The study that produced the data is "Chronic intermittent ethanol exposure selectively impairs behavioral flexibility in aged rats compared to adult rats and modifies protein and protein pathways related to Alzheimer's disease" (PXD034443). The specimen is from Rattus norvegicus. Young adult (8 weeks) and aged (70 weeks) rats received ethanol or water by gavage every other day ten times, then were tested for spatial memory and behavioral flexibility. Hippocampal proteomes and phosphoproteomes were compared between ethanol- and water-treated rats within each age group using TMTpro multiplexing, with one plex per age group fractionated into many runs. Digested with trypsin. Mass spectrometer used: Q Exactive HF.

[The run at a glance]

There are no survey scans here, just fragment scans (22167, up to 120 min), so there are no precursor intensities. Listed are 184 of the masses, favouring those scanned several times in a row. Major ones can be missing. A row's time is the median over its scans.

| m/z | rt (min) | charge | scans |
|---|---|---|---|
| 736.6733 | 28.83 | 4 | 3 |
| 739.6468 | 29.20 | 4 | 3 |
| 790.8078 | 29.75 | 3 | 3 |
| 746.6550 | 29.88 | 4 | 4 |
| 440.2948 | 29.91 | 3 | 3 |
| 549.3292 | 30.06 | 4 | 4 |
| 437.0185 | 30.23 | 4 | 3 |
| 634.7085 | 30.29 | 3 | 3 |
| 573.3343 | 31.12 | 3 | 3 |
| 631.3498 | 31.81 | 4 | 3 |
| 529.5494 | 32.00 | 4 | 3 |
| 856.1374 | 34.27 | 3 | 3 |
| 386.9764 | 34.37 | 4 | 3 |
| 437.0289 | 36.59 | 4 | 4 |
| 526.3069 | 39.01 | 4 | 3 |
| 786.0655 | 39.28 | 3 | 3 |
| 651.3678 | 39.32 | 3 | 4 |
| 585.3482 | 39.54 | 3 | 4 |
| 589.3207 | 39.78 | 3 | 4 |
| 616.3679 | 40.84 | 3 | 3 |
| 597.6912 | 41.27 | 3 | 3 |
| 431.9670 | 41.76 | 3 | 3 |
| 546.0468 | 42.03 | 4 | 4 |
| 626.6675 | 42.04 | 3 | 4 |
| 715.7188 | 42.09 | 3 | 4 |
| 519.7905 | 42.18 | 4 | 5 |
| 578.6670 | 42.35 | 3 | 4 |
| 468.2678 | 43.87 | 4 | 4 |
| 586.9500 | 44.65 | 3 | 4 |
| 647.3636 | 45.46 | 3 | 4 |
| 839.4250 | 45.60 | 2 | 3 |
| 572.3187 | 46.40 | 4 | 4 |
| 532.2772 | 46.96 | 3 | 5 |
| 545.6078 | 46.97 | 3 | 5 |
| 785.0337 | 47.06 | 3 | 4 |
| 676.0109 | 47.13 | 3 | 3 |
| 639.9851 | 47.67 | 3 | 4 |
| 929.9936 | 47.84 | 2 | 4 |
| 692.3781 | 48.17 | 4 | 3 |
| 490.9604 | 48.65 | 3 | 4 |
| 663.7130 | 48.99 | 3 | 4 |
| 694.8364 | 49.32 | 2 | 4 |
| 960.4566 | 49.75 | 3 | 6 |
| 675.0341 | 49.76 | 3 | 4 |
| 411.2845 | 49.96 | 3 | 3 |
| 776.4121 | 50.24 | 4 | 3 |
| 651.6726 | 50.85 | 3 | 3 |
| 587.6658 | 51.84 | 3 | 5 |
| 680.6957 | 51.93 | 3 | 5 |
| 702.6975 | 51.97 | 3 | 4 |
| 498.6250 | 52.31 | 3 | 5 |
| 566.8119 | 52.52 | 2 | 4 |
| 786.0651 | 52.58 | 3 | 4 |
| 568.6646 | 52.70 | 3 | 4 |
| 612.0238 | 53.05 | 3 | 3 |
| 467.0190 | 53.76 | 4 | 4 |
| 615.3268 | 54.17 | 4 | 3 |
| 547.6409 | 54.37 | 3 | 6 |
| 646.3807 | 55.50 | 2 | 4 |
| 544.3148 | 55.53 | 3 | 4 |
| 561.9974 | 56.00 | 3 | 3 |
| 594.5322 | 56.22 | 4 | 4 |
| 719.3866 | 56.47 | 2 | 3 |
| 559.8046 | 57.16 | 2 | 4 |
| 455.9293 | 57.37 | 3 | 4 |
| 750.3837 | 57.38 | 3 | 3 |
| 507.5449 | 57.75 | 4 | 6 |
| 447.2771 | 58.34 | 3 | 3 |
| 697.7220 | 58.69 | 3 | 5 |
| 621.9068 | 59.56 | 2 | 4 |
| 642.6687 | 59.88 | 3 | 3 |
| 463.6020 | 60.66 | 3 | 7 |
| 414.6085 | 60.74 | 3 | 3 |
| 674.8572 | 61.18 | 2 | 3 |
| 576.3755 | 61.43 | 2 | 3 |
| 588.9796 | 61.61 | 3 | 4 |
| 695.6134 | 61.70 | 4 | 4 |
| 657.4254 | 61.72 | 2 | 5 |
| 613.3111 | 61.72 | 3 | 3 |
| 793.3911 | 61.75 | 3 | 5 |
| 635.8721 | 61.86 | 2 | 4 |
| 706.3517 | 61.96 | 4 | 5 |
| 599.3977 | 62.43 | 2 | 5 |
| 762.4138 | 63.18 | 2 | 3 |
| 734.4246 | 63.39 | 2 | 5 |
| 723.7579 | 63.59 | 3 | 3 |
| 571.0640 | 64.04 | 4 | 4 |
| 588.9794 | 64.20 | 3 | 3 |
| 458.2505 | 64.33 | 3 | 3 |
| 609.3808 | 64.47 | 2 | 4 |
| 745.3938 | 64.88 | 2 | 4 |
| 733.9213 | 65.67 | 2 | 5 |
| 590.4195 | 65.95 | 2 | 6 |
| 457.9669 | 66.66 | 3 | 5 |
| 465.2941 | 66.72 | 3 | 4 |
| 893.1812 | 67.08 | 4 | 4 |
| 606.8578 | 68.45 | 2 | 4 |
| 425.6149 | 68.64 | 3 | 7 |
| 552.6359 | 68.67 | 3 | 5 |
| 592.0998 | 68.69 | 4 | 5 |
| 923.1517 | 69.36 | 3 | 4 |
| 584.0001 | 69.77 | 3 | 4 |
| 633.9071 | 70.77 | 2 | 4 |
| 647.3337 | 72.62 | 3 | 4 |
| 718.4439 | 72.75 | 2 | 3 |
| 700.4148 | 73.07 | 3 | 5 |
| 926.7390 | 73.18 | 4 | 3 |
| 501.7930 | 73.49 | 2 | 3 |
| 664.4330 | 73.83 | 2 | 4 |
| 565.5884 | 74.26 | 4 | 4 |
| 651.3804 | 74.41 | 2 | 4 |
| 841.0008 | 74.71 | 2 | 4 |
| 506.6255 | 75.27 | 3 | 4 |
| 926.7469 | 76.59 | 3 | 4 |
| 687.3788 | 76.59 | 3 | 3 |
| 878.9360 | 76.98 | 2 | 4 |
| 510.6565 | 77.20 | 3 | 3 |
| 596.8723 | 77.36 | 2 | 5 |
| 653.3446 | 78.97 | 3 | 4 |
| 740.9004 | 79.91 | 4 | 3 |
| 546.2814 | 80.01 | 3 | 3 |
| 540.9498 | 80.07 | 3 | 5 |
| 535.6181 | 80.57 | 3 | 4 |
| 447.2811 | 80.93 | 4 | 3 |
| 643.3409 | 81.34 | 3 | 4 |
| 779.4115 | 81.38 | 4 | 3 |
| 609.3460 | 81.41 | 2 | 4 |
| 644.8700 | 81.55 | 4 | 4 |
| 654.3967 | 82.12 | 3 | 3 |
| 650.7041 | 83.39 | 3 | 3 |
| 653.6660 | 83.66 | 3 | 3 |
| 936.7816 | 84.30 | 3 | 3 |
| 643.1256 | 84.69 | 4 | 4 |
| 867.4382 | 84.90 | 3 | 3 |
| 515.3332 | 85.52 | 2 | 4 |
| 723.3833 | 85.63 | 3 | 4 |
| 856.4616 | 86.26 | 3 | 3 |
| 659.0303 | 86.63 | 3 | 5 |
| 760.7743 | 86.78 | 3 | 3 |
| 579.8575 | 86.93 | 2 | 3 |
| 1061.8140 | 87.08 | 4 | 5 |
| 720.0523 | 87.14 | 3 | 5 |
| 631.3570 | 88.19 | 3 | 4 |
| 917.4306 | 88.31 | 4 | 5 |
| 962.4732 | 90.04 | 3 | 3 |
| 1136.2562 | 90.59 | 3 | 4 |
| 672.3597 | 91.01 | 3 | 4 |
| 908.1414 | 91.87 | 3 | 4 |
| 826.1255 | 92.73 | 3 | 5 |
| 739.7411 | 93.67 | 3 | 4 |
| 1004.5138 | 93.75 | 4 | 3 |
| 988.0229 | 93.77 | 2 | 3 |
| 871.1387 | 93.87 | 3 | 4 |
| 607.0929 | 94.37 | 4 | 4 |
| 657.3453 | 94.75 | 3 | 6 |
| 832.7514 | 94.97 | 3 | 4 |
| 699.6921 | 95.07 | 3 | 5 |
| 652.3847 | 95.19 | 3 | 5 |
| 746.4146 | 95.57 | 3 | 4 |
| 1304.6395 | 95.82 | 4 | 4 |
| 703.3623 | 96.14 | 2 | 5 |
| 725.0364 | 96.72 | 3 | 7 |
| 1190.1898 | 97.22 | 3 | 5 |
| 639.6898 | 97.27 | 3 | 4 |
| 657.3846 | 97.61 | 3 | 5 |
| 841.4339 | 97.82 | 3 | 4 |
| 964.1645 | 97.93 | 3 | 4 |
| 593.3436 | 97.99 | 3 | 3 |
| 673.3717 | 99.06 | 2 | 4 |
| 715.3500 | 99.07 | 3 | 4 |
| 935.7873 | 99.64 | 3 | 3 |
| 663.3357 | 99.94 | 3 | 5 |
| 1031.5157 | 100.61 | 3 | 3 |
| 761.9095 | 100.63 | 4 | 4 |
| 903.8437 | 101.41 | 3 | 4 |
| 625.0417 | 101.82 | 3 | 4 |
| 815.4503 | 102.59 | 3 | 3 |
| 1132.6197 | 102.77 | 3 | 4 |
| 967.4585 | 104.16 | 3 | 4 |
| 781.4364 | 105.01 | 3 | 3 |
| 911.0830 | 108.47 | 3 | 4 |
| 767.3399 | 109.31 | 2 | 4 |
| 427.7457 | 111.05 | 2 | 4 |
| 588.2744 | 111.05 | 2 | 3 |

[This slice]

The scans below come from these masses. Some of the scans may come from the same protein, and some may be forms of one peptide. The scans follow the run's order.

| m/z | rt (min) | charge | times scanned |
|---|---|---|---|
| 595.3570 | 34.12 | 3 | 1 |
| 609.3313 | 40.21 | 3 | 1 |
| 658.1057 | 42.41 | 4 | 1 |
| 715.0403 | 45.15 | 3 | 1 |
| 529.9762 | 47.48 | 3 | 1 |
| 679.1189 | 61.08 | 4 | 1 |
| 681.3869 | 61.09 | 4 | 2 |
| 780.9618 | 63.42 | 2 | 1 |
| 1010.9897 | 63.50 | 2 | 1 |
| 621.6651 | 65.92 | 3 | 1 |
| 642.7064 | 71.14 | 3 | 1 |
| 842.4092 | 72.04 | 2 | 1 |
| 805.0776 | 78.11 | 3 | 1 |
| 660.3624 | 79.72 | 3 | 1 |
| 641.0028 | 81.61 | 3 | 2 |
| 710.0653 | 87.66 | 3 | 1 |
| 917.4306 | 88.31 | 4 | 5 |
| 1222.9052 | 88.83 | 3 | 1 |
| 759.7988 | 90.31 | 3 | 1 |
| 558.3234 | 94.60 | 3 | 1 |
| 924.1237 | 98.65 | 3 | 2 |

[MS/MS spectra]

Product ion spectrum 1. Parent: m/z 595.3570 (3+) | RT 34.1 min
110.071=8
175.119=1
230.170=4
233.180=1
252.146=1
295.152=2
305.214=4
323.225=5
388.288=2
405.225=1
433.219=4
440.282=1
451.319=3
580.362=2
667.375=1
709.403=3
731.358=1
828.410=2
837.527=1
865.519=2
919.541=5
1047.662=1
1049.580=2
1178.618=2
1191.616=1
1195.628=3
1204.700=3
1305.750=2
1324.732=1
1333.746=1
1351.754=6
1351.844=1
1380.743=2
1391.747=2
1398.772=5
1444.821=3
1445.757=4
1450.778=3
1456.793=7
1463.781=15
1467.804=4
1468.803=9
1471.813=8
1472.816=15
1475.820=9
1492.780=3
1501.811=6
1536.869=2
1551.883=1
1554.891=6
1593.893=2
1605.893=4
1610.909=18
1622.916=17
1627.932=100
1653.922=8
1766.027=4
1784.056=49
Candidate: RFEK[TMTpro]PLEEK[TMTpro]
Confidence: likely, 75%
From: SERPINE1 mRNA-binding protein 1 (Serbp1, Q6AXS5), if the peptide is right
Marked peaks: [(1784.056, "precursor"), (919.541, "y5"), (433.219, "b3"), (305.214, "tag ion"), (1204.700, "b7"), (451.319, "y1"), (709.403, "y3"), (865.519, "b4"), (580.362, "y2"), (1305.750, "a8"), (837.527, "a4"), (667.375, "b8 2+"), (1333.746, "b8"), (405.225, "a3"), (1351.844, "y6")]

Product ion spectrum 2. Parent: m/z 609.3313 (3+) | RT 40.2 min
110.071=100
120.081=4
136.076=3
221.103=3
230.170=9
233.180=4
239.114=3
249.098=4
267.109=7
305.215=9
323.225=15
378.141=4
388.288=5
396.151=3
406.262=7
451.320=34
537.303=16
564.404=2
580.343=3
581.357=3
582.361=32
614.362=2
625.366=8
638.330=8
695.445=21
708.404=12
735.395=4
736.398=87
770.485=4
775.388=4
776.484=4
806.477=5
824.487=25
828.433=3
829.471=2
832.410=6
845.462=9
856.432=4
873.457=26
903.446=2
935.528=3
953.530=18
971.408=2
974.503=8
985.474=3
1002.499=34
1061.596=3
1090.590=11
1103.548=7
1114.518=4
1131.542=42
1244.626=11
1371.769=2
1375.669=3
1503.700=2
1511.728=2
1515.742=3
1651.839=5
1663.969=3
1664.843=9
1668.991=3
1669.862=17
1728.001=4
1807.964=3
Candidate: [TMTpro]-TMAQHEELMK[TMTpro]
Confidence: confident, 99%
From: Nucleoprotein TPR (Tpr, F1MA98)
Marked peaks: [(110.071, "H immonium"), (736.398, "b4"), (1131.542, "b7"), (451.320, "y1"), (1002.499, "b6"), (582.361, "y2"), (873.457, "b5"), (824.487, "y4"), (695.445, "y3"), (953.530, "y5"), (537.303, "b2"), (708.404, "a4"), (1090.590, "y6"), (1244.626, "b8"), (305.215, "tag ion"), (845.462, "a5"), (974.503, "a6"), (267.109, "int HE"), (1103.548, "a7"), (406.262, "b1"), (806.477, "y4-H2O"), (378.141, "int HEE-H2O"), (1114.518, "b7-NH3"), (856.432, "b5-NH3"), (249.098, "int HE-H2O"), (580.343, "a3"), (985.474, "b6-NH3"), (396.151, "int HEE"), (1375.669, "b9"), (239.114, "int HE-CO"), (935.528, "y5-H2O")]

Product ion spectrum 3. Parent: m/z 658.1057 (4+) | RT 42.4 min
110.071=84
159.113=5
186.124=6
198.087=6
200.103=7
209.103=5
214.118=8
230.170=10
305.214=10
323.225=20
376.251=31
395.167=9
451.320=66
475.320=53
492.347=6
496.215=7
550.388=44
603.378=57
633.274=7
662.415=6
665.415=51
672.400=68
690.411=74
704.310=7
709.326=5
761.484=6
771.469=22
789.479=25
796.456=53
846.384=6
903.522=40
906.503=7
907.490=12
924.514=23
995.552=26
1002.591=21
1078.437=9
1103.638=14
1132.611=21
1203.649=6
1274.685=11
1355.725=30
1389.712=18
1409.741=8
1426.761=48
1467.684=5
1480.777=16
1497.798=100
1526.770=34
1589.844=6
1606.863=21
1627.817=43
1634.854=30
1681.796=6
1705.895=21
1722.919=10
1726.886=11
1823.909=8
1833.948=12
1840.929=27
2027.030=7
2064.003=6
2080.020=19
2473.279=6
Candidate: [TMTpro]-AVQSVNVTHDAAHAQMDVK[TMTpro]
Confidence: confident, 99%
From: Small G protein signaling modulator 3 (Sgsm3, Q6P6R7)
Marked peaks: [(1497.798, "b12"), (110.071, "H immonium"), (690.411, "b4"), (672.400, "b4-H2O"), (451.320, "y1"), (603.378, "b3"), (796.456, "y4"), (475.320, "b2"), (665.415, "y3"), (1426.761, "b11"), (550.388, "y2"), (1627.817, "y12"), (903.522, "b6"), (1526.770, "y11"), (376.251, "b1"), (1355.725, "b10"), (1634.854, "b13"), (1840.929, "y14"), (995.552, "y6"), (789.479, "b5"), (924.514, "y5"), (771.469, "b5-H2O"), (1002.591, "b7"), (1705.895, "b14"), (1606.863, "a13"), (1132.611, "y7"), (2080.020, "b17"), (1389.712, "y10"), (1480.777, "b12-NH3"), (1103.638, "b8"), (1833.948, "b15"), (907.490, "y5-NH3"), (1726.886, "y13"), (1274.685, "y9"), (305.214, "tag ion"), (395.167, "int HDAA"), (1409.741, "b11-NH3"), (214.118, "int VN"), (1823.909, "y14-NH3"), (906.503, "y5-H2O"), (200.103, "int AQ"), (2027.030, "y16"), (662.415, "a4"), (186.124, "int VN-CO"), (1203.649, "y8"), (761.484, "a5"), (209.103, "int AH")]

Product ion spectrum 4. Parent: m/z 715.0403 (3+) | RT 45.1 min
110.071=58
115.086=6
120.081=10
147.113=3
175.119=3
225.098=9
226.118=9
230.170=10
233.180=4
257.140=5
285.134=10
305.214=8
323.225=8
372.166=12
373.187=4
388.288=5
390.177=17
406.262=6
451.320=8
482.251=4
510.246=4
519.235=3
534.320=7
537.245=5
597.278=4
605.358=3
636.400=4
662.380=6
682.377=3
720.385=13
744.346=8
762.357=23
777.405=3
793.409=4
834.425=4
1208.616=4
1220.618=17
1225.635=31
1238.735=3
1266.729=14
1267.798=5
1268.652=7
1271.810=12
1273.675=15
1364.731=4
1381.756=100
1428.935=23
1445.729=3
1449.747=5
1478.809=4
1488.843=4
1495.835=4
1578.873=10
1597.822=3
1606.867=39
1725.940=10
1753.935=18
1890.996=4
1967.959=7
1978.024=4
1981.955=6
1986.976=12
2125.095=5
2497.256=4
Candidate: [TMTpro]-TQADNK[TMTpro]DPQFHSF
Confidence: confident, 99%
From: DENN domain containing 5B (Dennd5b, A0A8I5ZYN4)
Marked peaks: [(1381.756, "b7"), (110.071, "H immonium"), (1606.867, "b9"), (762.357, "y6"), (1753.935, "b10"), (390.177, "y3"), (1266.729, "b6"), (720.385, "b4"), (372.166, "y3-H2O"), (1725.940, "a10"), (120.081, "F immonium"), (1578.873, "a9"), (285.134, "int FH"), (225.098, "int HS"), (226.118, "int PQ"), (305.214, "tag ion"), (744.346, "y6-H2O"), (534.320, "b2"), (662.380, "int DNK[TMTpro]"), (406.262, "b1"), (257.140, "int FH-CO"), (537.245, "y4"), (597.278, "int PQFHS"), (834.425, "b5"), (510.246, "int PQFH"), (373.187, "int PQF"), (1364.731, "b7-NH3"), (1478.809, "b8"), (1978.024, "b12"), (1890.996, "b11"), (605.358, "b3"), (777.405, "int DNK[TMTpro]D"), (682.377, "b7-H2O 2+"), (519.235, "y4-H2O"), (1238.735, "a6")]

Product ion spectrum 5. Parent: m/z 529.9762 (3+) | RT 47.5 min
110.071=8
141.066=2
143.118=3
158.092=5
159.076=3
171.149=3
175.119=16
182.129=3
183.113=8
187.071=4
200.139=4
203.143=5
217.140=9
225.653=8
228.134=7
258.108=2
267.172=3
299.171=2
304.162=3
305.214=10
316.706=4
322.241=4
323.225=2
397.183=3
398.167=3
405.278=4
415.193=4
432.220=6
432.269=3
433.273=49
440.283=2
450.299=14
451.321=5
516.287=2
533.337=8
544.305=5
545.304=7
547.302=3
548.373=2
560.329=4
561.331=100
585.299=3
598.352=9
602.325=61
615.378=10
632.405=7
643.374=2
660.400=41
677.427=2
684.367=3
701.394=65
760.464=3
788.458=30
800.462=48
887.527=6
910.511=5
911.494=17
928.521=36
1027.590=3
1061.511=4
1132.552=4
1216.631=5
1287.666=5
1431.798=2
Candidate: [TMTpro]-QQVQVVGLQER
Confidence: confident, 99%
From: Kinesin-like protein KIF2A (Kif2a, Q9WV63)
Marked peaks: [(561.331, "b2"), (701.394, "y6"), (602.325, "y5"), (433.273, "b1"), (800.462, "y7"), (660.400, "b3"), (928.521, "y8"), (788.458, "b4"), (911.494, "y8-NH3"), (175.119, "y1"), (305.214, "tag ion"), (533.337, "a2"), (228.134, "int QV"), (545.304, "y4"), (632.405, "a3"), (432.220, "y3"), (887.527, "b5"), (544.305, "b2-NH3"), (910.511, "y8-H2O"), (158.092, "y1-NH3"), (415.193, "y3-NH3"), (405.278, "a1"), (200.139, "int QV-CO"), (760.464, "a4"), (585.299, "y5-NH3"), (1027.590, "y9"), (304.162, "y2"), (684.367, "y6-NH3"), (643.374, "b3-NH3"), (258.108, "int QE"), (299.171, "int GLQ")]

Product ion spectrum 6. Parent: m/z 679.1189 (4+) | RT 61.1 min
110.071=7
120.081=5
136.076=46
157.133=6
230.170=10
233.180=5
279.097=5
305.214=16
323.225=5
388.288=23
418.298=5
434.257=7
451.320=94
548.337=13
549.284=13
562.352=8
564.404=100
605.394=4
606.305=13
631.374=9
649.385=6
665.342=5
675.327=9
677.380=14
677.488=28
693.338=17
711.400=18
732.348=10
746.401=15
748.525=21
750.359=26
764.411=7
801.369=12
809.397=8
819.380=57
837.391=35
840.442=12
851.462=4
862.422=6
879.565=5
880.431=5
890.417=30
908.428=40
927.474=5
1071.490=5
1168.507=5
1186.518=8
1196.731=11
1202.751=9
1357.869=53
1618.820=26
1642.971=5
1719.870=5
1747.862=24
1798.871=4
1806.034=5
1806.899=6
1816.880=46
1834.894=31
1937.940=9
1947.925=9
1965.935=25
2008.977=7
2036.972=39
Candidate: [TMTpro]-EDGSGSAYDK[TMTpro]ESMAIIK[TMTpro]
Confidence: confident, 99%
From: Ras-related GTP-binding protein (Rragc, A0ABK0LH83)
Marked peaks: [(564.404, "y2"), (451.320, "y1"), (819.380, "b6-H2O"), (1816.880, "b12-H2O"), (136.076, "Y immonium"), (908.428, "b7"), (2036.972, "b14"), (837.391, "b6"), (1834.894, "b12"), (890.417, "b7-H2O"), (677.488, "y3"), (750.359, "b5"), (1618.820, "b10"), (1965.935, "b13"), (1747.862, "b11"), (748.525, "y4"), (711.400, "int YDK[TMTpro]"), (693.338, "b4"), (305.214, "tag ion"), (677.380, "int DK[TMTpro]E"), (606.305, "b3"), (548.337, "int DK[TMTpro]"), (549.284, "b2"), (840.442, "int YDK[TMTpro]E"), (732.348, "b5-H2O"), (675.327, "b4-H2O"), (1937.940, "a13"), (1947.925, "b13-H2O"), (631.374, "int K[TMTpro]ES-H2O"), (809.397, "a6"), (562.352, "int K[TMTpro]E"), (1186.518, "b9"), (764.411, "int DK[TMTpro]ES"), (434.257, "b1"), (2008.977, "a14"), (649.385, "int K[TMTpro]ES"), (1806.899, "a12"), (1071.490, "b8"), (1719.870, "a11"), (279.097, "int YD"), (1642.971, "y9"), (879.565, "y5"), (665.342, "a4"), (1168.507, "b9-H2O"), (880.431, "a7"), (1806.034, "y10")]

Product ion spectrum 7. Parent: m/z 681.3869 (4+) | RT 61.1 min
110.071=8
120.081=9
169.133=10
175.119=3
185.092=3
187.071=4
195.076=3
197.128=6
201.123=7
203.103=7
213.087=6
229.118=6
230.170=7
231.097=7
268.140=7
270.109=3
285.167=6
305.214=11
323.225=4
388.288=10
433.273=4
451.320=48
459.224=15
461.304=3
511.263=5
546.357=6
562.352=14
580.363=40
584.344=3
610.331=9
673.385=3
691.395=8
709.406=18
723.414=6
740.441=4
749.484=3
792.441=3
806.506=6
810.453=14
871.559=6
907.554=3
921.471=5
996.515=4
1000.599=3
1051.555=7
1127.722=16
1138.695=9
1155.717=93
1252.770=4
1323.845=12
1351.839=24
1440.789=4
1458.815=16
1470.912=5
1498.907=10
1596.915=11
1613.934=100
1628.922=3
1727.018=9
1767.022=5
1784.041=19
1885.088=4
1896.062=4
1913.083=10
Candidate: QRPEVIK[TMTpro]PVFDLGETEEK[TMTpro]
Confidence: confident, 98%
From: a variant or close relative of MAP kinase-activating death domain protein (Madd, O08873)
Marked peaks: [(1613.934, "b11"), (1155.717, "b7"), (451.320, "y1"), (580.363, "y2"), (1351.839, "b9"), (1784.041, "b13"), (709.406, "y3"), (1127.722, "a7"), (459.224, "int PVFD"), (562.352, "y2-H2O"), (810.453, "y4"), (1323.845, "a9"), (1596.915, "b11-NH3"), (305.214, "tag ion"), (1498.907, "b10"), (1913.083, "b14"), (169.133, "int PV-CO"), (1727.018, "b12"), (120.081, "F immonium"), (1138.695, "b7-NH3"), (610.331, "b5"), (691.395, "y3-H2O"), (201.123, "int EV-CO"), (203.103, "int ET-CO"), (231.097, "int ET"), (268.140, "b2-NH3"), (197.128, "int PV"), (285.167, "b2"), (229.118, "int EV"), (871.559, "int PEVIK[TMTpro]"), (213.087, "int ET-H2O"), (723.414, "b6"), (1767.022, "b13-NH3"), (1470.912, "a10"), (511.263, "b4"), (1885.088, "a14"), (187.071, "int GE"), (996.515, "y6"), (1252.770, "b8"), (1896.062, "b14-NH3"), (792.441, "y4-H2O")]

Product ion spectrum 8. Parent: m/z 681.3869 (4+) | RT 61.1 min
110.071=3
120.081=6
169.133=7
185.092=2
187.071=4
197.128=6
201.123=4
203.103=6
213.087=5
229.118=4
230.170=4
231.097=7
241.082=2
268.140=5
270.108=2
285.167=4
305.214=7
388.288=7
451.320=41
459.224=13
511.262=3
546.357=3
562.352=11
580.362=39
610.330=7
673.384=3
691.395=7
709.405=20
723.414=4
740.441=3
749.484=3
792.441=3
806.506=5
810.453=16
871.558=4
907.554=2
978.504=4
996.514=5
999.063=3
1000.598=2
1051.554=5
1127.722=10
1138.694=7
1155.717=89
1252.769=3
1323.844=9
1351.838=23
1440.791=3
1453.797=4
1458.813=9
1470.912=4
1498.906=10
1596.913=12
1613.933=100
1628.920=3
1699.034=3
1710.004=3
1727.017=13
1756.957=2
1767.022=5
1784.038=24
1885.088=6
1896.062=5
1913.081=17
The same precursor as scan 7 and at about the same time. Shared peaks include that scan's b12, b13, b14, y1, y2, y3, y4 and y6.
Candidate: QRPEVIK[TMTpro]PVFDLGETEEK[TMTpro]
Confidence: confident, 98%
From: a variant or close relative of MAP kinase-activating death domain protein (Madd, O08873)
Marked peaks: [(1613.933, "b11"), (1155.717, "b7"), (451.320, "y1"), (580.362, "y2"), (1784.038, "b13"), (1351.838, "b9"), (709.405, "y3"), (1913.081, "b14"), (810.453, "y4"), (1727.017, "b12"), (459.224, "int PVFD"), (1596.913, "b11-NH3"), (562.352, "y2-H2O"), (1498.906, "b10"), (1127.722, "a7"), (1323.844, "a9"), (691.395, "y3-H2O"), (231.097, "int ET"), (169.133, "int PV-CO"), (305.214, "tag ion"), (610.330, "b5"), (1138.694, "b7-NH3"), (203.103, "int ET-CO"), (120.081, "F immonium"), (1885.088, "a14"), (197.128, "int PV"), (1896.062, "b14-NH3"), (996.514, "y6"), (1767.022, "b13-NH3"), (268.140, "b2-NH3"), (213.087, "int ET-H2O"), (723.414, "b6"), (285.167, "b2"), (201.123, "int EV-CO"), (229.118, "int EV"), (871.558, "int PEVIK[TMTpro]"), (978.504, "y6-H2O"), (1470.912, "a10"), (187.071, "int GE"), (1252.769, "b8"), (511.262, "b4"), (792.441, "y4-H2O"), (1710.004, "b12-NH3"), (999.063, "b15-NH3 2+")]

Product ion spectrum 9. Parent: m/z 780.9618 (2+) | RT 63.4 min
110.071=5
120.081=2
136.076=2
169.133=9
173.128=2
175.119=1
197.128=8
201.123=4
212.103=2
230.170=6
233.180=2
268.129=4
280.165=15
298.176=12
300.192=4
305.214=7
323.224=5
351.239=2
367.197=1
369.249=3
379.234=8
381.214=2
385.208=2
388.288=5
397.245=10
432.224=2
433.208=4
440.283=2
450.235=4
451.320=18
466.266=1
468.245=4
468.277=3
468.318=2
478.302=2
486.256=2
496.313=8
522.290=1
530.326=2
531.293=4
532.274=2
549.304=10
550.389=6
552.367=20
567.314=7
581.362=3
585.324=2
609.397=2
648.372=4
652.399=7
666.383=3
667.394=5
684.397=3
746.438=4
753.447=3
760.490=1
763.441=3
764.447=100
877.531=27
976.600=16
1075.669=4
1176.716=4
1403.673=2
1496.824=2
Candidate: STPVTVVLPDTK[TMTpro]
Confidence: confident, 99%
From: 116 kDa U5 small nuclear ribonucleoprotein component (Eftud2, F1LM66)
Marked peaks: [(764.447, "y4"), (877.531, "y5"), (552.367, "y2"), (451.320, "y1"), (976.600, "y6"), (280.165, "int TPV-H2O"), (298.176, "int TPV"), (397.245, "int PVTV"), (169.133, "int PV-CO"), (496.313, "int PVTVV"), (197.128, "int PV"), (305.214, "tag ion"), (567.314, "b6-H2O"), (667.394, "y3"), (201.123, "int VT"), (300.192, "int VTV"), (268.129, "b3-H2O"), (468.245, "b5-H2O"), (1075.669, "y7"), (746.438, "y4-H2O"), (1176.716, "y8"), (684.397, "b7"), (666.383, "b7-H2O"), (385.208, "b4"), (609.397, "int PVTVVL"), (486.256, "b5"), (585.324, "b6"), (173.128, "int VT-CO"), (367.197, "b4-H2O")]

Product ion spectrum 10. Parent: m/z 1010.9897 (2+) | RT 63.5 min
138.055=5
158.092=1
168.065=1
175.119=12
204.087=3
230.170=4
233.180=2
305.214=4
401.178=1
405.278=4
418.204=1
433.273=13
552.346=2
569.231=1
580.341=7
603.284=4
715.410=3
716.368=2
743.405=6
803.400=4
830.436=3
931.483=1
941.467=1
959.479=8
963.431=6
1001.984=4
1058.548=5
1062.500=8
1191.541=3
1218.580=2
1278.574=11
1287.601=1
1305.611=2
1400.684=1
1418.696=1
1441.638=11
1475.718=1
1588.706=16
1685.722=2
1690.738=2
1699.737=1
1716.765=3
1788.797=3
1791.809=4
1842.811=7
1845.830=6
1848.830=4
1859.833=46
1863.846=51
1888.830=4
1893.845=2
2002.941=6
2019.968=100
Candidate: [TMTpro]-QFYSEVC[Carbamidomethyl]SLGQQDR
Confidence: confident, 99%
From: CDP-diacylglycerol--glycerol-3-phosphate 3-phosphatidyltransferase (Pgs1, A6HL41)
Marked peaks: [(1588.706, "y13"), (433.273, "b1"), (175.119, "y1"), (1278.574, "y11"), (1441.638, "y12"), (959.479, "b5"), (1062.500, "y9"), (580.341, "b2"), (743.405, "b3"), (963.431, "y8"), (1058.548, "b6"), (803.400, "y7"), (305.214, "tag ion"), (405.278, "a1"), (603.284, "y5"), (1001.984, "precursor-H2O 2+"), (1191.541, "y10"), (830.436, "b4"), (715.410, "a3"), (552.346, "a2"), (1218.580, "b7"), (1305.611, "b8"), (716.368, "y6"), (931.483, "a5"), (1418.696, "b9"), (418.204, "y3"), (1475.718, "b10"), (941.467, "b5-H2O"), (1287.601, "b8-H2O"), (401.178, "y3-NH3"), (1400.684, "b9-H2O"), (158.092, "y1-NH3")]

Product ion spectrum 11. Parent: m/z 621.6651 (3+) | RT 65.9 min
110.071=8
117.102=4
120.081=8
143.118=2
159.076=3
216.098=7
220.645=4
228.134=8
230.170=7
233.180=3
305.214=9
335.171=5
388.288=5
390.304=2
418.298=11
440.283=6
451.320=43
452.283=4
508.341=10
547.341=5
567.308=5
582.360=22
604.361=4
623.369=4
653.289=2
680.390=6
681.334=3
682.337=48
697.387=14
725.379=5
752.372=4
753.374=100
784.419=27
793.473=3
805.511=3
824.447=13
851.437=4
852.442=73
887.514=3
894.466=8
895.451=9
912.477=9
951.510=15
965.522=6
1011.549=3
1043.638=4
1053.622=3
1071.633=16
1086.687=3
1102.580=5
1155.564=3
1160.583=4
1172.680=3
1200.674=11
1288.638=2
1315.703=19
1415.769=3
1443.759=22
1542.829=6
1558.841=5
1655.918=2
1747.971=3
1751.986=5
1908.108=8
Candidate: [TMTpro]-FDDAVVQSDMK[TMTpro]
Confidence: confident, 99%
From: Heat shock cognate 71 kDa protein (Hspa8, P63018)
Marked peaks: [(753.374, "b4"), (852.442, "b5"), (682.337, "b3"), (451.320, "y1"), (784.419, "y4"), (582.360, "y2"), (951.510, "b6"), (697.387, "y3"), (824.447, "a5"), (305.214, "tag ion"), (895.451, "y5-NH3"), (912.477, "y5"), (120.081, "F immonium"), (228.134, "int VQ"), (894.466, "y5-H2O"), (216.098, "int QS"), (725.379, "a4"), (567.308, "b2"), (452.283, "b1"), (1011.549, "y6")]

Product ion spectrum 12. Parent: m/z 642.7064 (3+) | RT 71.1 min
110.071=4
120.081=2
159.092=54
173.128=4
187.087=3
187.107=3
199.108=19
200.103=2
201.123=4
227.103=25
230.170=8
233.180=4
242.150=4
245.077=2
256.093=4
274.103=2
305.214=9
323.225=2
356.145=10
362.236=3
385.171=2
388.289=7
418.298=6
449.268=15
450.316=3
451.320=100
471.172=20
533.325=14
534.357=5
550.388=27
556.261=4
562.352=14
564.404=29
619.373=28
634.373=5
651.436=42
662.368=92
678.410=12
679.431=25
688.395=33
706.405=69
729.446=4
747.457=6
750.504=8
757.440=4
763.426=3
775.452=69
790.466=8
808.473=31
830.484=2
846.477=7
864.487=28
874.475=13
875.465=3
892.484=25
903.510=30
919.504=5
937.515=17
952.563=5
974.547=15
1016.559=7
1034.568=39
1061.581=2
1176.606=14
Candidate: [TMTpro]-LDELQASDVTVK[TMTpro]
Confidence: confident, 99%
From: Nucleoprotein TPR (Tpr, F1MA98)
Marked peaks: [(451.320, "y1"), (662.368, "b3"), (775.452, "b4"), (651.436, "y3"), (688.395, "y10-H2O 2+"), (903.510, "b5"), (550.388, "y2"), (974.547, "b6"), (1176.606, "b8"), (533.325, "b2"), (305.214, "tag ion"), (750.504, "y4"), (747.457, "a4"), (418.298, "b1"), (952.563, "y6"), (634.373, "a3"), (242.150, "int LQ"), (173.128, "int VT-CO"), (256.093, "int ASD-H2O"), (201.123, "int VT"), (757.440, "b4-H2O"), (245.077, "int DE"), (200.103, "int QA"), (1061.581, "b7"), (274.103, "int ASD")]

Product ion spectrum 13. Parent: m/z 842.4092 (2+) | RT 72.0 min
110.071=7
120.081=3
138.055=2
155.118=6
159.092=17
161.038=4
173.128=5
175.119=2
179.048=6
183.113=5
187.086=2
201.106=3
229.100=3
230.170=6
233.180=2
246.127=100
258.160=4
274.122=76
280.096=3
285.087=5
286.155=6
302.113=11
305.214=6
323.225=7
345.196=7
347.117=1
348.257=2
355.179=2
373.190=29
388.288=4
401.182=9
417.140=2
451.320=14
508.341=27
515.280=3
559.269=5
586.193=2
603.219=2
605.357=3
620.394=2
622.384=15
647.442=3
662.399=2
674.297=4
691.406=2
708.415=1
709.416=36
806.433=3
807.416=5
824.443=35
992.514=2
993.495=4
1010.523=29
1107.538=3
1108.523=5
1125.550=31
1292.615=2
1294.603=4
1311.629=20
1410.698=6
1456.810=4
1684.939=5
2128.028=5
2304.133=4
Candidate: C[Carbamidomethyl]IVWDWDSNGK[TMTpro]
Confidence: confident, 99%
From: Copine 4 (Cpne4, A0ABK0LVU1)
Marked peaks: [(246.127, "a2"), (274.122, "b2"), (709.416, "y4"), (824.443, "y5"), (1125.550, "y7"), (1010.523, "y6"), (373.190, "b3"), (508.341, "y2"), (1311.629, "y8"), (159.092, "W immonium"), (622.384, "y3"), (451.320, "y1"), (302.113, "int WD"), (401.182, "int VWD"), (345.196, "a3"), (286.155, "int VW"), (1410.698, "y9"), (305.214, "tag ion"), (807.416, "y5-NH3"), (559.269, "b4"), (1108.523, "y7-NH3"), (993.495, "y6-NH3"), (674.297, "b5"), (258.160, "int VW-CO"), (1294.603, "y8-NH3"), (806.433, "y5-H2O"), (1107.538, "y7-H2O"), (605.357, "y3-NH3"), (992.514, "y6-H2O"), (603.219, "int WDWD"), (355.179, "b3-H2O"), (417.140, "int DWD"), (691.406, "y4-H2O")]

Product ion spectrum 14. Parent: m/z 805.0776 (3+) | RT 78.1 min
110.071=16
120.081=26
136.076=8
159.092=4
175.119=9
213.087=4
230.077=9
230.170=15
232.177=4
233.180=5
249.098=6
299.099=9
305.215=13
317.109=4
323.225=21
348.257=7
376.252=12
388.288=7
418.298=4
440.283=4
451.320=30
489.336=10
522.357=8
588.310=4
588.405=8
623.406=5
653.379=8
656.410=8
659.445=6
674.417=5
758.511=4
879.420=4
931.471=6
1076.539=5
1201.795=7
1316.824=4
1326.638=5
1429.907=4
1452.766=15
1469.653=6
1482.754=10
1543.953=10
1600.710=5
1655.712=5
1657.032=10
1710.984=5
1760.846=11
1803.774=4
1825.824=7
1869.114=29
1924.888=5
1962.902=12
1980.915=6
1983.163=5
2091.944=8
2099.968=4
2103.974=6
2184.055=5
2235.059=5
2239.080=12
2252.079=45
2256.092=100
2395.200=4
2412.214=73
Candidate: [TMTpro]-ALVAVGEIC[Carbamidomethyl]QDYDSDK[TMTpro] with a sodium ion in place of a proton (+21.982 Da) (unlocalised)
Confidence: probable, 90%
From: Copine 4 (Cpne4, A0ABK0LVU1)
Marked peaks: [(451.320, "y1"), (305.215, "tag ion"), (376.252, "b1"), (1962.902, "b15"), (1760.846, "b13"), (489.336, "b2"), (1482.754, "b11"), (136.076, "Y immonium"), (653.379, "y3"), (588.405, "b3"), (348.257, "a1"), (1825.824, "y13"), (659.445, "b4"), (1469.653, "y9"), (931.471, "y5"), (1924.888, "y14"), (1655.712, "y11"), (758.511, "b5")]

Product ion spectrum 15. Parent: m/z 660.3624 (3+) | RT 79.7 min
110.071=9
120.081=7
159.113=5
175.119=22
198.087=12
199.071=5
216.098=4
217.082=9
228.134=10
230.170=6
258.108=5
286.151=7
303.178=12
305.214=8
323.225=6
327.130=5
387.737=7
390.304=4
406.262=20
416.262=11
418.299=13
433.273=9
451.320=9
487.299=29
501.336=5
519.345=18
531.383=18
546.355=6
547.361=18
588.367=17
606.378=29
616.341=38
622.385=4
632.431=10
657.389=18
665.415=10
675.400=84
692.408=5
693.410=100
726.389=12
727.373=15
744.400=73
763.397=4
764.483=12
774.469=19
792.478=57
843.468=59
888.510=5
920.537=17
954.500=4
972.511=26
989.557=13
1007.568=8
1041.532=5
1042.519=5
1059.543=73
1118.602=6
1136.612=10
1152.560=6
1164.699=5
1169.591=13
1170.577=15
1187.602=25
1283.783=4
Candidate: [TMTpro]-TLSSVQSEVQEALQR
Confidence: confident, 99%
From: Nucleoprotein TPR (Tpr, F1MA98)
Marked peaks: [(693.410, "b4"), (675.400, "b4-H2O"), (1059.543, "y9"), (744.400, "y6"), (843.468, "y7"), (792.478, "b5"), (616.341, "y5"), (487.299, "y4"), (606.378, "b3"), (972.511, "y8"), (1187.602, "y10"), (175.119, "y1"), (406.262, "b1"), (774.469, "b5-H2O"), (519.345, "b2"), (920.537, "b6"), (588.367, "b3-H2O"), (727.373, "y6-NH3"), (1170.577, "y10-NH3"), (989.557, "b7-H2O"), (1169.591, "y10-H2O"), (198.087, "int QS-H2O"), (726.389, "y6-H2O"), (303.178, "y2"), (764.483, "a5"), (416.262, "y3"), (228.134, "int VQ"), (1136.612, "b8"), (665.415, "a4"), (217.082, "int SE"), (305.214, "tag ion"), (1007.568, "b7"), (286.151, "y2-NH3"), (1118.602, "b8-H2O"), (199.071, "int SE-H2O"), (501.336, "b2-H2O"), (258.108, "int QE"), (1041.532, "y9-H2O"), (1042.519, "y9-NH3"), (216.098, "int QS"), (954.500, "y8-H2O")]

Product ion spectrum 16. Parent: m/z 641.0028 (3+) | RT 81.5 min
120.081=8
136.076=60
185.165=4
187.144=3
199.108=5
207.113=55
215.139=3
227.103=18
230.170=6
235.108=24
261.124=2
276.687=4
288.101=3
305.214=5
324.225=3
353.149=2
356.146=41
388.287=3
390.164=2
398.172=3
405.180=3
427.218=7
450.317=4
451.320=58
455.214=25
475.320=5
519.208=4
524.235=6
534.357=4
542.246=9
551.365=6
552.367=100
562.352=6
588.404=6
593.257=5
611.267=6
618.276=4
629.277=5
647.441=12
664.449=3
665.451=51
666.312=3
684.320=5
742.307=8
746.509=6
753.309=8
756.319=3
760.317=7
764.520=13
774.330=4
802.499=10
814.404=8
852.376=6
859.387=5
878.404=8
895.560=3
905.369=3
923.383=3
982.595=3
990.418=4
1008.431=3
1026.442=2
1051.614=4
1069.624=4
Candidate: SFYPEEVSSMVLTK[TMTpro]
Confidence: confident, 99%
From: Heat shock cognate 71 kDa protein (Hspa8, P63018)
Marked peaks: [(552.367, "y2"), (136.076, "Y immonium"), (451.320, "y1"), (207.113, "a2"), (665.451, "y3"), (356.146, "int PEE"), (455.214, "int PEEV"), (235.108, "b2"), (227.103, "int PE"), (764.520, "y4"), (647.441, "y3-H2O"), (542.246, "int PEEVS"), (753.309, "b6"), (120.081, "F immonium"), (852.376, "b7"), (746.509, "y4-H2O"), (199.108, "int PE-CO"), (629.277, "int PEEVSS"), (305.214, "tag ion"), (519.208, "int YPEE"), (1069.624, "y7"), (276.687, "y2 2+"), (1051.614, "y7-H2O"), (534.357, "y2-H2O"), (215.139, "int LT"), (1008.431, "b9-H2O"), (187.144, "int LT-CO"), (398.172, "b3"), (895.560, "y5"), (982.595, "y6"), (405.180, "int VSSM"), (324.225, "y3-H2O 2+"), (261.124, "int YP"), (1026.442, "b9"), (390.164, "int YPE")]

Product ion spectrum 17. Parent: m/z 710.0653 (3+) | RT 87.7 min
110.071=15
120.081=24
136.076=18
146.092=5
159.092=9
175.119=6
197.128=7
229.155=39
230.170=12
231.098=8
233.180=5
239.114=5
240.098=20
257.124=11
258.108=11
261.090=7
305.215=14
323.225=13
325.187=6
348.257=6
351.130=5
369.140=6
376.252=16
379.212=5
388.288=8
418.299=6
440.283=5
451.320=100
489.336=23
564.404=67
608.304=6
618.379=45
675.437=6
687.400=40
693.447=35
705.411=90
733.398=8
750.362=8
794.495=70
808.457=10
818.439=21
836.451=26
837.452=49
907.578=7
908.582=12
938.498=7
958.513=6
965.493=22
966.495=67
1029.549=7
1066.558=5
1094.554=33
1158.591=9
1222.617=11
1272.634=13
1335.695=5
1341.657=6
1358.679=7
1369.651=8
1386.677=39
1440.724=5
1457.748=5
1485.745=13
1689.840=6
Candidate: [TMTpro]-AIESMEQQLTELK[TMTpro]
Confidence: confident, 99%
From: Nucleoprotein TPR (Tpr, F1MA98)
Marked peaks: [(451.320, "y1"), (705.411, "b4"), (794.495, "y4"), (564.404, "y2"), (618.379, "b3"), (687.400, "b4-H2O"), (693.447, "y3"), (836.451, "b5"), (489.336, "b2"), (965.493, "b6"), (818.439, "b5-H2O"), (240.098, "int EQ-H2O"), (376.252, "b1"), (305.215, "tag ion"), (257.124, "int QQ"), (258.108, "int EQ"), (808.457, "a5"), (231.098, "int TE"), (907.578, "y5"), (261.090, "int ME"), (675.437, "y3-H2O"), (348.257, "a1")]

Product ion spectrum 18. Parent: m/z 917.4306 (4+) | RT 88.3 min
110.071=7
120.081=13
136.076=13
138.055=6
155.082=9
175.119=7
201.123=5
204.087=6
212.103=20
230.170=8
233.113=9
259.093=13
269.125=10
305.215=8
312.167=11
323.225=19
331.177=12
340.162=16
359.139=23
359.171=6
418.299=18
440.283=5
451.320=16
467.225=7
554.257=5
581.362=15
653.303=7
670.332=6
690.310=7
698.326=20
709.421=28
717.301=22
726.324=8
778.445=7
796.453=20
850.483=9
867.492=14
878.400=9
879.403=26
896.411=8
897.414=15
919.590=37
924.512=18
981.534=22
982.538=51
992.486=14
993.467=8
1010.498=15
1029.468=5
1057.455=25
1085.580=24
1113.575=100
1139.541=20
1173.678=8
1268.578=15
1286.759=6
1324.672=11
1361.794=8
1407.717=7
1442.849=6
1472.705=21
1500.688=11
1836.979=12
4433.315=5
Candidate: [TMTpro]-LYQSAGGM[Oxidation]PGGMPGGFPGGGAPPSGGASSGPTIEEVD
Confidence: possible, 50%
Also possible: [TMTpro]-LYQSAGGMPGGM[Oxidation]PGGFPGGGAPPSGGASSGPTIEEVD - unlikely, 5%
The peaks do not settle the modification site.
From: Heat shock cognate 71 kDa protein (Hspa8, P63018), if the peptide is right
Marked peaks (best match): [(709.421, "b3"), (981.534, "b7"), (796.453, "b4"), (418.299, "b1"), (924.512, "b6"), (581.362, "b2"), (867.492, "b5"), (120.081, "F immonium"), (136.076, "Y immonium"), (233.113, "y2"), (305.215, "tag ion"), (778.445, "b4-H2O")]

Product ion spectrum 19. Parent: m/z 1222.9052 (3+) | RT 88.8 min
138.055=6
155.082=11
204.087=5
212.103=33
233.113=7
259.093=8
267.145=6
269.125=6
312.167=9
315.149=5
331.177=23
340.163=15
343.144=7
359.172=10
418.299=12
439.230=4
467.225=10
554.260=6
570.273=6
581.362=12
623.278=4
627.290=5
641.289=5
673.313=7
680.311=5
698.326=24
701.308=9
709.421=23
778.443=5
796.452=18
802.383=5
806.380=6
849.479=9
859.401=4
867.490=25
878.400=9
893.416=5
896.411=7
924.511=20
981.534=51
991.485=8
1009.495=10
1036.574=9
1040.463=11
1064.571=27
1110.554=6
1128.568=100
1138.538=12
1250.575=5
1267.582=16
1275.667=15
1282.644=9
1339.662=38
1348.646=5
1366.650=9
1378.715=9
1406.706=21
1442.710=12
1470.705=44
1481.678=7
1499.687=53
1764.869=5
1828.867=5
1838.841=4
Candidate: [TMTpro]-LYQSAGGM[Oxidation]PGGMPGGFPGGGAPPSGGASSGPTIEEVD
Confidence: probable, 90%
From: Heat shock cognate 71 kDa protein (Hspa8, P63018)
Marked peaks: [(1128.568, "b8"), (1499.687, "y16"), (981.534, "b7"), (1470.705, "b12"), (1339.662, "b11"), (212.103, "int PGG"), (1064.571, "b8-CH4SO"), (867.490, "b5"), (709.421, "b3"), (1406.706, "b12-CH4SO"), (924.511, "b6"), (796.452, "b4"), (340.163, "int PGGGA"), (1275.667, "b11-CH4SO"), (418.299, "b1"), (581.362, "b2"), (1442.710, "a12"), (155.082, "int PG"), (359.172, "int PGGF"), (467.225, "int PPSGGA"), (1282.644, "b10"), (849.479, "b5-H2O"), (259.093, "int EE"), (1481.678, "y16-H2O"), (343.144, "int PGGM"), (233.113, "y2"), (269.125, "int PGGG"), (1110.554, "b8-H2O"), (570.273, "int PTIEE"), (1828.867, "b16"), (1764.869, "b16-CH4SO"), (802.383, "y7"), (778.443, "b4-H2O"), (859.401, "y8"), (1838.841, "y21")]

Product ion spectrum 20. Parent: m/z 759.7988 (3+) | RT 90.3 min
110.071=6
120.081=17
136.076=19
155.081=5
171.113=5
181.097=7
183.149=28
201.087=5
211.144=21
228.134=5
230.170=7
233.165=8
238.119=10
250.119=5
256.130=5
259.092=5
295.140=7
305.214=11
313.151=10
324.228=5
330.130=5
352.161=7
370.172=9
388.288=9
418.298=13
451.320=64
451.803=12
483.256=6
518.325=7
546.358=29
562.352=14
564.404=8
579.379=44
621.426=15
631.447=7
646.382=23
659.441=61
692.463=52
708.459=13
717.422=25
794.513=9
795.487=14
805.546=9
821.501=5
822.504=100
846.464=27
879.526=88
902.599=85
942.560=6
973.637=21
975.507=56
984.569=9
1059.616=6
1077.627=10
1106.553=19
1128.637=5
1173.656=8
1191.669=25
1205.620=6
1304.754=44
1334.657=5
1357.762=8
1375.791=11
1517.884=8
Candidate: [TMTpro]-LQLYGPTNIAPIIQK[TMTpro]
Confidence: confident, 99%
From: Copine 4 (Cpne4, A0ABK0LVU1)
Marked peaks: [(822.504, "b4"), (879.526, "b5"), (902.599, "y5"), (451.320, "y1"), (659.441, "b3"), (692.463, "y3"), (1304.754, "b9"), (579.379, "y2"), (546.358, "b2"), (183.149, "int PI-CO"), (1191.669, "b8"), (973.637, "y6"), (211.144, "int PI"), (136.076, "Y immonium"), (562.352, "y2-NH3"), (418.298, "b1"), (451.803, "y5 2+"), (1375.791, "b10"), (305.214, "tag ion"), (1077.627, "b7"), (313.151, "int PTN"), (238.119, "int GPT-H2O"), (805.546, "y4"), (794.513, "a4"), (370.172, "int GPTN"), (1173.656, "b8-H2O"), (295.140, "int PTN-H2O"), (631.447, "a3"), (1059.616, "b7-H2O"), (256.130, "int GPT"), (324.228, "int PII"), (155.081, "int GP"), (228.134, "int NI")]

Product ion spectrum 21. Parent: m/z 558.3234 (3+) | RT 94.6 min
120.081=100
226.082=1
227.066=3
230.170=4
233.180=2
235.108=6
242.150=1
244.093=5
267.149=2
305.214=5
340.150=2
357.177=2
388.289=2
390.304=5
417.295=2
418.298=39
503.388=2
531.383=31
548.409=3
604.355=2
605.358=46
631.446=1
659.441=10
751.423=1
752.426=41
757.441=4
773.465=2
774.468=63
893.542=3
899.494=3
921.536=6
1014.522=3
Candidate: [TMTpro]-LLQDFFN[Ammonia-loss]GK[TMTpro]
Confidence: likely, 75%
From: Heat shock cognate 71 kDa protein (Hspa8, P63018) (or a close relative), if the peptide is right
Marked peaks: [(120.081, "F immonium"), (774.468, "b4"), (605.358, "y3"), (752.426, "y4"), (418.298, "b1"), (531.383, "b2"), (659.441, "b3"), (921.536, "b5"), (390.304, "a1"), (244.093, "int QD"), (305.214, "tag ion"), (757.441, "b4-NH3"), (893.542, "a5"), (899.494, "y5"), (1014.522, "y6"), (357.177, "int LQD"), (503.388, "a2"), (631.446, "a3"), (242.150, "int LQ")]

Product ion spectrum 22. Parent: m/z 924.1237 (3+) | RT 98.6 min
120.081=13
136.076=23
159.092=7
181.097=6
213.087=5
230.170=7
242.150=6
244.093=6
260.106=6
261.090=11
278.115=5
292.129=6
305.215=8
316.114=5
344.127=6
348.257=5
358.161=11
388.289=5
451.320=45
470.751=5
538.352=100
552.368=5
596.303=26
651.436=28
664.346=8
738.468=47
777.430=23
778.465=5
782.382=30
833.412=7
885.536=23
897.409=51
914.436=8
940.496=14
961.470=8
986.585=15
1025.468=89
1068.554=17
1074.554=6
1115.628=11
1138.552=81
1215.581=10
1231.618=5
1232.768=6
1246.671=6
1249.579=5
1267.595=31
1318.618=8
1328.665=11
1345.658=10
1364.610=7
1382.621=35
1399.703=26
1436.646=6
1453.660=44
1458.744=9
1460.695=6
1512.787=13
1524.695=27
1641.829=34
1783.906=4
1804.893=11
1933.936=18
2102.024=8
Candidate: [TMTpro]-GSM[Oxidation]WDQLEDAAMETFSISK[TMTpro]
Confidence: confident, 99%
From: MAP kinase-activating death domain protein (Madd, O08873)
Marked peaks: [(538.352, "y2"), (1025.468, "b6"), (1138.552, "b7"), (897.409, "b5"), (738.468, "y4"), (451.320, "y1"), (1453.660, "b10"), (1382.621, "b9"), (1267.595, "b8"), (782.382, "b4"), (651.436, "y3"), (1524.695, "b11"), (596.303, "b3"), (885.536, "y5"), (986.585, "y6"), (120.081, "F immonium"), (261.090, "int ME"), (1115.628, "y7"), (358.161, "int LED"), (1318.618, "b9-CH4SO"), (961.470, "b6-CH4SO"), (305.215, "tag ion"), (833.412, "b5-CH4SO"), (1364.610, "b9-H2O"), (159.092, "W immonium"), (1460.695, "b11-CH4SO"), (1246.671, "y8"), (242.150, "int QL"), (244.093, "int DQ"), (1074.554, "b7-CH4SO"), (1249.579, "b8-H2O"), (316.114, "int EDA")]

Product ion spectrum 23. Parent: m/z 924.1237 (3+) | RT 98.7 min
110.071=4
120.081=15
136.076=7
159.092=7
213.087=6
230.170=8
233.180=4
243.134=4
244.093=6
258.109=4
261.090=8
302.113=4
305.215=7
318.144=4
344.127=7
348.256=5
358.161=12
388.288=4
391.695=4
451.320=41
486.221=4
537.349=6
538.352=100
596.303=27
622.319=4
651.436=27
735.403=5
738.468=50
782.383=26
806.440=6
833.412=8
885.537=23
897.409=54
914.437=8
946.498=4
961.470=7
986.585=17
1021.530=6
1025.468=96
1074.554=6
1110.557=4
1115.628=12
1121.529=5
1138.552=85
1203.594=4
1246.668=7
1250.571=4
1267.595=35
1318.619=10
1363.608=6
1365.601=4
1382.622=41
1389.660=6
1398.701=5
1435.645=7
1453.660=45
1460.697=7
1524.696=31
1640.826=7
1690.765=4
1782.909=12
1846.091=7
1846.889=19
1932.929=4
Same precursor as scan 22 and at about the same time. Recurring here: scan 22's y1, y2, y3, y4, y5, y6, y7 and y8.
Candidate: [TMTpro]-GSM[Oxidation]WDQLEDAAMETFSISK[TMTpro]
Confidence: confident, 99%
From: MAP kinase-activating death domain protein (Madd, O08873)
Marked peaks: [(538.352, "y2"), (1025.468, "b6"), (1138.552, "b7"), (897.409, "b5"), (738.468, "y4"), (1453.660, "b10"), (451.320, "y1"), (1382.622, "b9"), (1267.595, "b8"), (1524.696, "b11"), (651.436, "y3"), (596.303, "b3"), (782.383, "b4"), (885.537, "y5"), (986.585, "y6"), (120.081, "F immonium"), (1115.628, "y7"), (358.161, "int LED"), (1318.619, "b9-CH4SO"), (833.412, "b5-CH4SO"), (261.090, "int ME"), (1435.645, "b10-H2O"), (159.092, "W immonium"), (1246.668, "y8"), (961.470, "b6-CH4SO"), (1460.697, "b11-CH4SO"), (305.215, "tag ion"), (1389.660, "b10-CH4SO"), (244.093, "int DQ"), (1074.554, "b7-CH4SO"), (1121.529, "b7-NH3"), (486.221, "int DQLE"), (1203.594, "b8-CH4SO"), (1110.557, "a7"), (302.113, "int WD"), (243.134, "int LE"), (1365.601, "b9-NH3"), (1250.571, "b8-NH3"), (258.109, "int DAA")]

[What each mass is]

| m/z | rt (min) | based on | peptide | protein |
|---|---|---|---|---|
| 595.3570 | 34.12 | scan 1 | RFEK[TMTpro]PLEEK[TMTpro] (uncertain) | Serbp1, if the peptide is right |
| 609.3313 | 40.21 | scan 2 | [TMTpro]-TMAQHEELMK[TMTpro] | Tpr |
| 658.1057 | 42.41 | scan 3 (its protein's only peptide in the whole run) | [TMTpro]-AVQSVNVTHDAAHAQMDVK[TMTpro] | Sgsm3 (rests on one peptide) |
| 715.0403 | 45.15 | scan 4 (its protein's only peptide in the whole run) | [TMTpro]-TQADNK[TMTpro]DPQFHSF | Dennd5b (rests on one peptide) |
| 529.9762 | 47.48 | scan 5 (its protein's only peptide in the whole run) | [TMTpro]-QQVQVVGLQER | Kif2a (rests on one peptide) |
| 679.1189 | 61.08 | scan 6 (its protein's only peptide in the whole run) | [TMTpro]-EDGSGSAYDK[TMTpro]ESMAIIK[TMTpro] | Rragc (rests on one peptide) |
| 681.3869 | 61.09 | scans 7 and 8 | QRPEVIK[TMTpro]PVFDLGETEEK[TMTpro] | a variant or close relative of Madd |
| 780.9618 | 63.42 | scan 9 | STPVTVVLPDTK[TMTpro] | Eftud2 |
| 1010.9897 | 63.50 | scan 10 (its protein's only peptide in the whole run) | [TMTpro]-QFYSEVC[Carbamidomethyl]SLGQQDR | Pgs1 (rests on one peptide) |
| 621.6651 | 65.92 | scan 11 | [TMTpro]-FDDAVVQSDMK[TMTpro] | Hspa8 |
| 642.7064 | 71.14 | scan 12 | [TMTpro]-LDELQASDVTVK[TMTpro] | Tpr |
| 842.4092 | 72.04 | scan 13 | C[Carbamidomethyl]IVWDWDSNGK[TMTpro] | Cpne4 |
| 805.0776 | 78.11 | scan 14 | [TMTpro]-ALVAVGEIC[Carbamidomethyl]QDYDSDK[TMTpro] plus a sodium ion in place of a proton (+21.982 Da), site not determined | Cpne4 |
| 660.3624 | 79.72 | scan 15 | [TMTpro]-TLSSVQSEVQEALQR | Tpr |
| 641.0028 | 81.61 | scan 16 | SFYPEEVSSMVLTK[TMTpro] | Hspa8 |
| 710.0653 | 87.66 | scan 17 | [TMTpro]-AIESMEQQLTELK[TMTpro] | Tpr |
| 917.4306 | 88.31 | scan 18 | [TMTpro]-LYQSAGGM[Oxidation]PGGMPGGFPGGGAPPSGGASSGPTIEEVD (uncertain) | Hspa8, if the peptide is right |
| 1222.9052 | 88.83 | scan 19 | [TMTpro]-LYQSAGGM[Oxidation]PGGMPGGFPGGGAPPSGGASSGPTIEEVD | Hspa8 |
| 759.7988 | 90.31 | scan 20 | [TMTpro]-LQLYGPTNIAPIIQK[TMTpro] | Cpne4 |
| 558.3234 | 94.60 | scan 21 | [TMTpro]-LLQDFFN[Ammonia-loss]GK[TMTpro] (uncertain) | Hspa8 (or a close relative), if the peptide is right |
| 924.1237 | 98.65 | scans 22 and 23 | [TMTpro]-GSM[Oxidation]WDQLEDAAMETFSISK[TMTpro] | Madd |

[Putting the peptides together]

- Scans 2, 12, 15 and 17: 4 peptides of Nucleoprotein TPR (Tpr, F1MA98). These scans cover residues 166-177, 1025-1037, 1039-1053 and 1255-1264 of its 2360 residues.
- Scans 7, 8, 22 and 23: 2 peptides of MAP kinase-activating death domain protein (Madd, O08873) or of its close relatives.
- Scans 11, 16 and 19: 3 peptides of Heat shock cognate 71 kDa protein (Hspa8, P63018). These scans cover residues 78-88, 113-126 and 610-646 of its 646 residues. Scans 18 and 21 may belong here too.
- Scans 13, 14 and 20: 3 peptides of Copine 4 (Cpne4, A0ABK0LVU1). These scans cover residues 246-256, 359-374 and 423-437 of its 575 residues.